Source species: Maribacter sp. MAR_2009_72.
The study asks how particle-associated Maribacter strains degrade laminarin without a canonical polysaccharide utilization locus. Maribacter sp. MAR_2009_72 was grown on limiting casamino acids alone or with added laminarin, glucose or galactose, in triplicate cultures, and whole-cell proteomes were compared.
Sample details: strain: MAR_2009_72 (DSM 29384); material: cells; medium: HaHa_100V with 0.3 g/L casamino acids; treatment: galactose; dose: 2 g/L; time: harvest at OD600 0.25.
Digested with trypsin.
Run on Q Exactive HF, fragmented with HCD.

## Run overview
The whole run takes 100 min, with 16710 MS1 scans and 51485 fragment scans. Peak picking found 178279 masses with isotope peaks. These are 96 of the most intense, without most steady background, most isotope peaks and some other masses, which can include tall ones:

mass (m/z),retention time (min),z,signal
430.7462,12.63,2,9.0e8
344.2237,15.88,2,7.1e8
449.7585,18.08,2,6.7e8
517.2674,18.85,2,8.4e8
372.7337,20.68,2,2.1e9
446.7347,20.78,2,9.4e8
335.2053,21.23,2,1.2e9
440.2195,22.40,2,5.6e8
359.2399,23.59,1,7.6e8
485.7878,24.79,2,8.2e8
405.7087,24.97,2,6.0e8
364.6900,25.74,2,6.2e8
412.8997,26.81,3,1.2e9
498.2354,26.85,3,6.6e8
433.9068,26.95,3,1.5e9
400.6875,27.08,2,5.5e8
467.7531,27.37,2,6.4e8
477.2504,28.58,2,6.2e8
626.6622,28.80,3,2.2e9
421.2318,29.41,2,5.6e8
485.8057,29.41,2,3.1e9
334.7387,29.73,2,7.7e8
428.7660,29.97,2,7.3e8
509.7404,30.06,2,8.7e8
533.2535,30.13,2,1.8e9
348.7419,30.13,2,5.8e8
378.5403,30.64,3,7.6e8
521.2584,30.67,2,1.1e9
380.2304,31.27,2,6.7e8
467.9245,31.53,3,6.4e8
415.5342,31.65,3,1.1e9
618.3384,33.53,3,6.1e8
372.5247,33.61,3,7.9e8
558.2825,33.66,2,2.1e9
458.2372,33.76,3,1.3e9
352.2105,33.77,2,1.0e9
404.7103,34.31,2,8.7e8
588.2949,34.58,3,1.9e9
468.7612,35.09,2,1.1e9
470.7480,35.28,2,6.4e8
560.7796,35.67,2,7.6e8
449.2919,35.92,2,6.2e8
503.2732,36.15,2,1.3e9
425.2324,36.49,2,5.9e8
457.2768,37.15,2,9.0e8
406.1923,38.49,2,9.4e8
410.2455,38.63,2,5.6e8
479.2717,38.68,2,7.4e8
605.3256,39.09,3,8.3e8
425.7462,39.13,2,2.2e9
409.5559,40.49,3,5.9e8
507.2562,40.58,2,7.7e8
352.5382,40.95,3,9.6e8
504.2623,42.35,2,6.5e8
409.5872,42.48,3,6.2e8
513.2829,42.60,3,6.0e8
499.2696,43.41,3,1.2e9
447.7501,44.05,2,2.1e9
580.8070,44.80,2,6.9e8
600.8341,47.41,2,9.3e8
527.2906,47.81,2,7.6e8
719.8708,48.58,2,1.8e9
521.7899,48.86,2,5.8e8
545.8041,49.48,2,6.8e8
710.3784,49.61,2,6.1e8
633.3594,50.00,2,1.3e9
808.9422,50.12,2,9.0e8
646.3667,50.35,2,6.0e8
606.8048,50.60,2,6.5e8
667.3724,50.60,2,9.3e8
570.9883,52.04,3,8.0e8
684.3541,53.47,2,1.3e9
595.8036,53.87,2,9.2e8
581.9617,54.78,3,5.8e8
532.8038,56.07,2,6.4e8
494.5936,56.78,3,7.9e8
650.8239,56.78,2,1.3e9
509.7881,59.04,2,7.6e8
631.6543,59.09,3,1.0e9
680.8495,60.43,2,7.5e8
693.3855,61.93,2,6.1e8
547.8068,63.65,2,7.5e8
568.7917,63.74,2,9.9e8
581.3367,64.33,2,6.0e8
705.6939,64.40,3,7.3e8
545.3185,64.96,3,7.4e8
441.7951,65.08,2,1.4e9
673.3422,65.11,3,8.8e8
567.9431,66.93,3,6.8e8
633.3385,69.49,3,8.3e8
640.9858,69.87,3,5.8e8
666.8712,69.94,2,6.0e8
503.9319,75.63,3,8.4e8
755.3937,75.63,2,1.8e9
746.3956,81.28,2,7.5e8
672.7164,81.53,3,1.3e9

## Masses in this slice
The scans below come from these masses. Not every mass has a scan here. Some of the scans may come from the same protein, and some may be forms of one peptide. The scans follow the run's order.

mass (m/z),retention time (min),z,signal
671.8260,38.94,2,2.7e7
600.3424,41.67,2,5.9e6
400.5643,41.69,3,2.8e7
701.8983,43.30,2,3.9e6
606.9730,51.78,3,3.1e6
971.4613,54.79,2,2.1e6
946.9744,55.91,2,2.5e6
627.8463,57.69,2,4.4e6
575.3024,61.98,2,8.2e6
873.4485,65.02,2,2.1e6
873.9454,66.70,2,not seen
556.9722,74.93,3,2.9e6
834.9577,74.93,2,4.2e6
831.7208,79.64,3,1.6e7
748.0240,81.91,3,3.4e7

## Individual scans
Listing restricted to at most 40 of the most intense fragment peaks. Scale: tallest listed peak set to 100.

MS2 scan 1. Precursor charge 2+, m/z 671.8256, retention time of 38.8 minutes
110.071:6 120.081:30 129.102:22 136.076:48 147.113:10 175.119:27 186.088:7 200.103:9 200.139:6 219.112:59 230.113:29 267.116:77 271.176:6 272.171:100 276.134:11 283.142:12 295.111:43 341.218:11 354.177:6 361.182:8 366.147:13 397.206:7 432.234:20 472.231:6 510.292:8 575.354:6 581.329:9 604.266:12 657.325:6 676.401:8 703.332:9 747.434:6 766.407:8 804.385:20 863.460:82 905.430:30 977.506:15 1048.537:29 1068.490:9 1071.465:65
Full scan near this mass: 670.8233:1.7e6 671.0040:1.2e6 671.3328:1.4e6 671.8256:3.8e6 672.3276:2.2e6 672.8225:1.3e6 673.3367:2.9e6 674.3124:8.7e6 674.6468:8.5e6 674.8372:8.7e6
Assigned peaks: 147.113 (y1 +K); 397.206 (y3 +SY); 510.292 (y4 +L); 581.329 (y5 +A); 766.407 (y7 +GQ); 863.460 (y8 +P); 432.234 (y8^2); 977.506 (y9 +N); 1048.537 (y10 +A); 295.111 (b2 +YM); 366.147 (b3 +A); 129.102 (y1-H2O); 267.116 (a2); 186.088 (internal AN); 283.142 (internal ANP); 354.177 (internal PGQA); 136.076 (Imm-Y)
Candidate sequences:
1. YMANPGQALSYK | confident
Source protein: Uncharacterized conserved protein, DUF885 familyt (SAMN05192545_0544, A0ABY0U2X7, Maribacter dokdonensis)
Probably mixed in: AAGVNITSGGGM[Oxidation]SGSATSVTIR/3 at m/z 670.67, with 175.119 (y1); 200.103 (b3); 575.354 (y5); 676.401 (y6); 747.434 (y7)

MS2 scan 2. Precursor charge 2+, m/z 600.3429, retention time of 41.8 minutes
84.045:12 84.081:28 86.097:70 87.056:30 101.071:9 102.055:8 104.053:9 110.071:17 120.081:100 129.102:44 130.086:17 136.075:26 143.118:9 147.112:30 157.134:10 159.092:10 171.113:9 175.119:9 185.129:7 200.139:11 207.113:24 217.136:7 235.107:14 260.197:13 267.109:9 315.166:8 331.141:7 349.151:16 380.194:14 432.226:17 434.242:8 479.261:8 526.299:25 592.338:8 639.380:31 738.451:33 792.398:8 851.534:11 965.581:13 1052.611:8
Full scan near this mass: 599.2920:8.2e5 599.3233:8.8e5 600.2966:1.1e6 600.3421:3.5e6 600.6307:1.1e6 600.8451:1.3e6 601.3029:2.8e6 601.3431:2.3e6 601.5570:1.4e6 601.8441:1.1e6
Assigned peaks: 147.112 (y1 +K); 260.197 (y2 +L); 526.299 (y4 +HE); 639.380 (y5 +L); 738.451 (y6 +V); 851.534 (y7 +L); 965.581 (y8 +N); 1052.611 (y9 +S); 235.107 (b2 +FS); 349.151 (b3 +N); 129.102 (y1-H2O); 130.086 (y1-NH3); 331.141 (b3-H2O); 207.113 (a2); 267.109 (internal HE); 315.166 (internal SNL); 380.194 (internal LHE); 479.261 (internal VLHE); 84.045 (Imm-E-H2O); 84.081 (Imm-K-NH3); 86.097 (Imm-L/I); 87.056 (Imm-N); 102.055 (Imm-E); 110.071 (Imm-H); 120.081 (Imm-F)
Candidate sequences:
1. FSNLVLHELK | confident

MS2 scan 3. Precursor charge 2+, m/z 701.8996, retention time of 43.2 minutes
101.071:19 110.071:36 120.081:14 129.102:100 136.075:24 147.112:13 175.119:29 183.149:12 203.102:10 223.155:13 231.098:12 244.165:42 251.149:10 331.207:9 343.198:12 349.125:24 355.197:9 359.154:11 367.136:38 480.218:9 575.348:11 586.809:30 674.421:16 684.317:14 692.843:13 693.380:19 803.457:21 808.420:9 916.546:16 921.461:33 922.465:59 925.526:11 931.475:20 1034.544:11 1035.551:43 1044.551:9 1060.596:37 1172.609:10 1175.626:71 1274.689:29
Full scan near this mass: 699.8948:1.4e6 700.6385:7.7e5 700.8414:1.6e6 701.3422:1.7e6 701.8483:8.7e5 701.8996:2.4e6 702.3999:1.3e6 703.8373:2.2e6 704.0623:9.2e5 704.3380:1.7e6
Assigned peaks: 175.119 (y1 +R); 575.348 (y5); 674.421 (y6 +V); 803.457 (y7 +E); 916.546 (y8 +L); 1060.596 (y10 +GS); 1175.626 (y11 +D); 1274.689 (y12 +V); 343.198 (b3 +KVD); 693.380 (prec-NH3^2); 359.154 (internal VDGS)
Candidate sequences:
1. KVDGSLEVVSLTR | confident

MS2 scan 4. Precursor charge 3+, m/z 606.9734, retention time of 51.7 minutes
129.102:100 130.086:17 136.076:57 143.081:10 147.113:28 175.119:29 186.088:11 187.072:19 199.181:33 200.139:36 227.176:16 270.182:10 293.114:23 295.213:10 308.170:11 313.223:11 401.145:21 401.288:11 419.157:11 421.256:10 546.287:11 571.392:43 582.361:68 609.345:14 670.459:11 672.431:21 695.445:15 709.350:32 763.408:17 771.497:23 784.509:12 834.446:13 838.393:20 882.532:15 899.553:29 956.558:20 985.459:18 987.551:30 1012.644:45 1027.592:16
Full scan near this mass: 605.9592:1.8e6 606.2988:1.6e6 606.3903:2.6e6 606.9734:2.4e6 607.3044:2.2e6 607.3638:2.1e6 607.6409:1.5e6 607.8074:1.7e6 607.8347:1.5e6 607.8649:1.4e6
Assigned peaks: 175.119 (y1 +R); 546.287 (y4 +EIE); 709.350 (y5 +Y); 838.393 (y6 +E); 985.459 (y7 +F); 308.170 (b3 +AVH); 421.256 (b4 +I); 763.408 (b7 +VNE); 834.446 (b8 +A); 136.076 (Imm-Y)
Candidate sequences:
1. AVHIVNEAFEYEIER | confident
Probably mixed in: GEAGDNVGILLR/2 at m/z 607.33, with 187.072 (b2); 401.288 (y3); 571.392 (y5); 670.459 (y6); 1027.592 (y10)

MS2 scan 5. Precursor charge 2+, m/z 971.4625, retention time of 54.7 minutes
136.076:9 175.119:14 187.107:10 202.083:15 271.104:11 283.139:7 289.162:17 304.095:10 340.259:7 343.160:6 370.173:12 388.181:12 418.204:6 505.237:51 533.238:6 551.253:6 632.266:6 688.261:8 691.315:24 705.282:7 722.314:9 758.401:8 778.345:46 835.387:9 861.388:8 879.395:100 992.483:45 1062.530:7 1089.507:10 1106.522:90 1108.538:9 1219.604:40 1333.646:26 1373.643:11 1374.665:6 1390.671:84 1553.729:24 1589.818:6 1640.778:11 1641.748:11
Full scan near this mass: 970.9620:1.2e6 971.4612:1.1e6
Assigned peaks: 175.119 (y1 +R); 289.162 (y2 +N); 418.204 (y3 +E); 505.237 (y4 +S); 691.315 (y5 +W); 778.345 (y6 +S); 879.395 (y7 +T); 992.483 (y8 +I); 1106.522 (y9 +N); 1219.604 (y10 +L); 1333.646 (y11 +N); 1390.671 (y12 +G); 1553.729 (y13 +Y); 1640.778 (y14 +S); 187.107 (b2 +VS); 388.181 (b4 +NS); 722.314 (b7 +YGN); 835.387 (b8 +L); 1062.530 (b10 +NI); 861.388 (y7-H2O); 1089.507 (y9-NH3); 1373.643 (y12-NH3); 283.139 (b3-H2O); 370.173 (b4-H2O); 533.238 (b5-H2O); 705.282 (b7-NH3); 202.083 (internal SN); 136.076 (Imm-Y)
Candidate sequences:
1. VSNSYGNLNITSWSENR at M+1 | confident

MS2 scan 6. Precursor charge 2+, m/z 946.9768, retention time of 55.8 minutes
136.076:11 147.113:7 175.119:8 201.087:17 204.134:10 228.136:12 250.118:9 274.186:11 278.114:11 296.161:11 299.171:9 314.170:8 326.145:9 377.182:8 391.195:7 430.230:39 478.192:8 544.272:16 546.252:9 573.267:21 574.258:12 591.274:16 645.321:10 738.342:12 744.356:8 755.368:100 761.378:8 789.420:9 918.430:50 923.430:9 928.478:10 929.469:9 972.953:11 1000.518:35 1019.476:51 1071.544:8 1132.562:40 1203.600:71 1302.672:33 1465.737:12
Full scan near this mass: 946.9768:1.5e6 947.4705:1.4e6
Assigned peaks: 147.113 (y1 +K); 204.134 (y2 +G); 430.230 (y4 +PE); 544.272 (y5 +N); 755.368 (y7 +PN); 918.430 (y8 +Y); 1019.476 (y9 +T); 1132.562 (y10 +L); 1203.600 (y11 +A); 1302.672 (y12 +V); 1465.737 (y13 +Y); 201.087 (b2 +EA); 314.170 (b3 +L); 591.274 (b5 +NY); 761.378 (b7 +VA); 738.342 (y7-NH3); 296.161 (b3-H2O); 573.267 (b5-H2O); 744.356 (b7-NH3); 228.136 (internal LN); 250.118 (internal NY-CO); 278.114 (internal NY); 299.171 (internal ALN); 326.145 (internal PNN); 377.182 (internal NYV); 391.195 (internal LNY); 136.076 (Imm-Y)
Candidate sequences:
1. EALNYVALTYPNNPEGK | confident
Source protein: Gliding motility protein (V1I91_20090, A0ABU7IZX6, Maribacter cobaltidurans)

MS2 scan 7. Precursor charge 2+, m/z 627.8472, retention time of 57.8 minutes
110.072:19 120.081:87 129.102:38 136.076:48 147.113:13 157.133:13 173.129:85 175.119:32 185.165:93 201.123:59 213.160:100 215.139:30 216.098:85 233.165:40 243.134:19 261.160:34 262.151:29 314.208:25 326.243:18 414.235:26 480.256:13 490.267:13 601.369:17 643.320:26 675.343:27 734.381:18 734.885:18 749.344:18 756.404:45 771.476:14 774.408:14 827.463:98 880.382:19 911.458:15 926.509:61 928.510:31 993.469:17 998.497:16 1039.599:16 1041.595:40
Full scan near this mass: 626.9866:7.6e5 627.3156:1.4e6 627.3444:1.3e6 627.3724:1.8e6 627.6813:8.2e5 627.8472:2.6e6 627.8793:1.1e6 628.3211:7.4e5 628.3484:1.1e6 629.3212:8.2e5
Assigned peaks: 175.119 (y1 +R); 480.256 (y4 +GTF); 643.320 (y5 +Y); 756.404 (y6 +L); 926.509 (y8 +GI); 1039.599 (y9 +I); 216.098 (b2 +TN); 120.081 (Imm-F); 136.076 (Imm-Y)
Candidate sequences:
1. TNIGILYGTFR | confident
Probably mixed in: VLLTPELIAER/2 at m/z 627.38, with 213.160 (b2); 326.243 (b3); 601.369 (y5); 827.463 (y7); 928.510 (y8); 1041.595 (y9)

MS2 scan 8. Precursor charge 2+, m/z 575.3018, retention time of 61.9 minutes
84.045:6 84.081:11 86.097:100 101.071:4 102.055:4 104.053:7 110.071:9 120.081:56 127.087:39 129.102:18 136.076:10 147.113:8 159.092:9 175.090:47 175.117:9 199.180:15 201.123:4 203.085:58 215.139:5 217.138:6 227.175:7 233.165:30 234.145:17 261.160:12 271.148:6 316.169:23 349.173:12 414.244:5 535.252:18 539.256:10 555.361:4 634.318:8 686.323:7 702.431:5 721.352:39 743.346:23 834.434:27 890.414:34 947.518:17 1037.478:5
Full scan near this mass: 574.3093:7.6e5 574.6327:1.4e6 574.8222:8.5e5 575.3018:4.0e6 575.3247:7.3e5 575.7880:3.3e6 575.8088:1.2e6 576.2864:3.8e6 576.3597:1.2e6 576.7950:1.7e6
Assigned peaks: 147.113 (y1 +K); 234.145 (y2 +S); 349.173 (y3 +D); 535.252 (y4 +W); 634.318 (y5 +V); 721.352 (y6 +S); 834.434 (y7 +L); 947.518 (y8 +L); 203.085 (b2 +AM); 316.169 (b3 +L); 129.102 (y1-H2O); 175.090 (a2); 199.180 (internal LL-CO); 201.123 (internal LS); 227.175 (internal LL); 84.081 (Imm-K-NH3); 86.097 (Imm-L/I); 104.053 (Imm-M); 159.092 (Imm-W)
Candidate sequences:
1. AMLLSVWDSK | confident
Source protein: Gliding motility-associated protein GldC (SAMN05192540_0363, A0A1H4JGM8, Maribacter dokdonensis)

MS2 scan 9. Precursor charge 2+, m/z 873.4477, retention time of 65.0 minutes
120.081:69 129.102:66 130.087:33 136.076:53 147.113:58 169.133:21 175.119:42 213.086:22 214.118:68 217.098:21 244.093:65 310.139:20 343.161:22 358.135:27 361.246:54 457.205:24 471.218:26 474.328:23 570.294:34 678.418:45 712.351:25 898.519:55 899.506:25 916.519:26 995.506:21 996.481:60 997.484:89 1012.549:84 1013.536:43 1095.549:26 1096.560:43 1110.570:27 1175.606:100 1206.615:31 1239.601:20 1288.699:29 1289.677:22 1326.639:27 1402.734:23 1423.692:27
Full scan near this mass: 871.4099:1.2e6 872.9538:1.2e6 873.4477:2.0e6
Assigned peaks: 147.113 (y1 +K); 361.246 (y3 +TL); 474.328 (y4 +I); 678.418 (y6 +GF); 1012.549 (y9 +NGY); 1175.606 (y10 +Y); 1288.699 (y11 +L); 1402.734 (y12 +N); 214.118 (b2 +VN); 343.161 (b3 +E); 457.205 (b4 +N); 570.294 (b5 +L); 129.102 (y1-H2O); 130.087 (y1-NH3); 244.093 (internal NE); 358.135 (internal NEN); 471.218 (internal NENL); 120.081 (Imm-F); 136.076 (Imm-Y)
Candidate sequences:
1. VNENLYNGYGFITLK at M+1 | confident

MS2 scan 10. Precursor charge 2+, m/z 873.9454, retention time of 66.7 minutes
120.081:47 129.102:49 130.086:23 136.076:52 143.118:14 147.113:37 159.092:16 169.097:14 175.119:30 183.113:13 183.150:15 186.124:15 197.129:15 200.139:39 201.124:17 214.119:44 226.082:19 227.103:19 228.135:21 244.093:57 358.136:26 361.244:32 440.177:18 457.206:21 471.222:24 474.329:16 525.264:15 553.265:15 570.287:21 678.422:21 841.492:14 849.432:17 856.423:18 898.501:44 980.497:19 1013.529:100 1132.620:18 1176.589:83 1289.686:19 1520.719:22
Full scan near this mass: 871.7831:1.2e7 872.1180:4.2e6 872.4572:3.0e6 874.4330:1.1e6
Assigned peaks: 147.113 (y1 +K); 361.244 (y3 +TL); 474.329 (y4 +I); 678.422 (y6 +GF); 841.492 (y7 +Y); 898.501 (y8 +G); 1013.529 (y9 +N[Deamidated]); 1176.589 (y10 +Y); 1289.686 (y11 +L); 214.119 (b2 +VN); 457.206 (b4 +EN); 570.287 (b5 +L); 129.102 (y1-H2O); 130.086 (y1-NH3); 440.177 (b4-NH3); 553.265 (b5-NH3); 186.124 (a2); 200.139 (internal NL-CO); 226.082 (internal NE-H2O); 228.135 (internal NL); 244.093 (internal NE); 358.136 (internal NEN); 471.222 (internal NENL); 120.081 (Imm-F); 136.076 (Imm-Y)
Candidate sequences:
1. VNENLYN[Deamidated]GYGFITLK at M+1 | probable

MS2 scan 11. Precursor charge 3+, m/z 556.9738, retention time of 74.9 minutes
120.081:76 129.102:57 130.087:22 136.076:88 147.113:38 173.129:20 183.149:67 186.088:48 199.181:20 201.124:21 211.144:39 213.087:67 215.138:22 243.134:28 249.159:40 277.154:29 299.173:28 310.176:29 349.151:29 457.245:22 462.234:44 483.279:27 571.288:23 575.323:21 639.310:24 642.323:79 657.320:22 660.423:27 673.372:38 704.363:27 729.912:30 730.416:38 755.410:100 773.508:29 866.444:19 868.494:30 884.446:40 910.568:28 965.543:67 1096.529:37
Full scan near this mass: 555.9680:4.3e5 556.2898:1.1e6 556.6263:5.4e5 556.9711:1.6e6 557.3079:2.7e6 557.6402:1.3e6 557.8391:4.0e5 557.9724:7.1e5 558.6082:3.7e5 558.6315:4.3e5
Assigned peaks: 147.113 (y1 +K); 310.176 (y2 +Y); 457.245 (y3 +F); 571.288 (y4 +N); 642.323 (y5 +A); 755.410 (y6 +L); 868.494 (y7 +L); 965.543 (y8 +P); 483.279 (y8^2); 277.154 (b2 +LY); 462.234 (b4 +GQ); 575.323 (b5 +L); 704.363 (b6 +E); 129.102 (y1-H2O); 130.087 (y1-NH3); 249.159 (a2); 183.149 (internal PL-CO); 186.088 (internal GQ); 211.144 (internal PL); 215.138 (internal LE-CO); 243.134 (internal LE); 299.173 (internal GQL); 349.151 (internal YGQ); 120.081 (Imm-F); 136.076 (Imm-Y)
Candidate sequences:
1. LYGQLEPLLANFYK | confident

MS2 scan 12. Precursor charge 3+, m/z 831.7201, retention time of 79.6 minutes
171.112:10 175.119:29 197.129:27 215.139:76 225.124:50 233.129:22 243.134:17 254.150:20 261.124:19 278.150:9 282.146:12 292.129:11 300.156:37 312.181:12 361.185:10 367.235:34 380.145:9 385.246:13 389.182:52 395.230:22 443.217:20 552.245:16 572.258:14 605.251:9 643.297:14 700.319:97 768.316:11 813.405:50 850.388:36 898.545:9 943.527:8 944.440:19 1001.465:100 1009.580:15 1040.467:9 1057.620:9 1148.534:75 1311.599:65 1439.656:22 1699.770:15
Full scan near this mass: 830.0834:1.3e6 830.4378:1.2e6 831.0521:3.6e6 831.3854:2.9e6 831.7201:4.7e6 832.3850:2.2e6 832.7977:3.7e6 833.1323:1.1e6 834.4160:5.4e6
Assigned peaks: 175.119 (y1 +R); 312.181 (y2 +H); 443.217 (y3 +M); 572.258 (y4 +E); 643.297 (y5 +A); 700.319 (y6 +G); 813.405 (y7 +L); 944.440 (y8 +M); 1001.465 (y9 +G); 1148.534 (y10 +F); 1311.599 (y11 +Y); 1439.656 (y12 +Q); 1699.770 (y14 +PY); 850.388 (y14^2); 243.134 (b2 +EL); 300.156 (b3 +G); 225.124 (b2-H2O); 282.146 (b3-H2O); 395.230 (b4-H2O); 215.139 (a2); 171.112 (internal LG); 233.129 (internal PY-CO); 261.124 (internal PY); 292.129 (internal YQ); 380.145 (internal YTD); 389.182 (internal PYQ); 552.245 (internal PYQY)
Candidate sequences:
1. ELGLYTDPYQYFGMLGAEMHR at M+2 | confident
Source protein: Uncharacterized conserved protein, DUF885 familyt (SAMN05192545_0544, A0ABY0U2X7, Maribacter dokdonensis)

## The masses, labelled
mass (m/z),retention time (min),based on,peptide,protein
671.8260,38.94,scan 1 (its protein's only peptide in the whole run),YMANPGQALSYK,"Uncharacterized conserved protein, DUF885 familyt (A0ABY0U2X7) (rests on one peptide)"
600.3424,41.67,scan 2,FSNLVLHELK,-
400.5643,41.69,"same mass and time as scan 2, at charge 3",FSNLVLHELK,-
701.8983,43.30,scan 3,KVDGSLEVVSLTR,-
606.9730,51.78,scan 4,AVHIVNEAFEYEIER,-
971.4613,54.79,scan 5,VSNSYGNLNITSWSENR at M+1,-
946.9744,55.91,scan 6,EALNYVALTYPNNPEGK,Gliding motility protein (A0ABU7IZX6)
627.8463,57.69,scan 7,TNIGILYGTFR,-
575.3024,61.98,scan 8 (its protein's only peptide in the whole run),AMLLSVWDSK,Gliding motility-associated protein GldC (A0A1H4JGM8) (rests on one peptide)
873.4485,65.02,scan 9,VNENLYNGYGFITLK at M+1,-
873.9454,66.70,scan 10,VNENLYN[Deamidated]GYGFITLK at M+1,-
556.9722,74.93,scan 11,LYGQLEPLLANFYK,-
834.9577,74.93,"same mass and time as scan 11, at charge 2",LYGQLEPLLANFYK,-
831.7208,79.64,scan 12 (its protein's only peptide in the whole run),ELGLYTDPYQYFGMLGAEMHR at M+2,"Uncharacterized conserved protein, DUF885 familyt (A0ABY0U2X7) (rests on one peptide)"
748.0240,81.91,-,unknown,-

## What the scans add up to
- Scans 1 and 12: 2 peptides of Uncharacterized conserved protein, DUF885 familyt (SAMN05192545_0544, A0ABY0U2X7, Maribacter dokdonensis). These scans cover residues 469-489 and 531-542 of its 597 residues.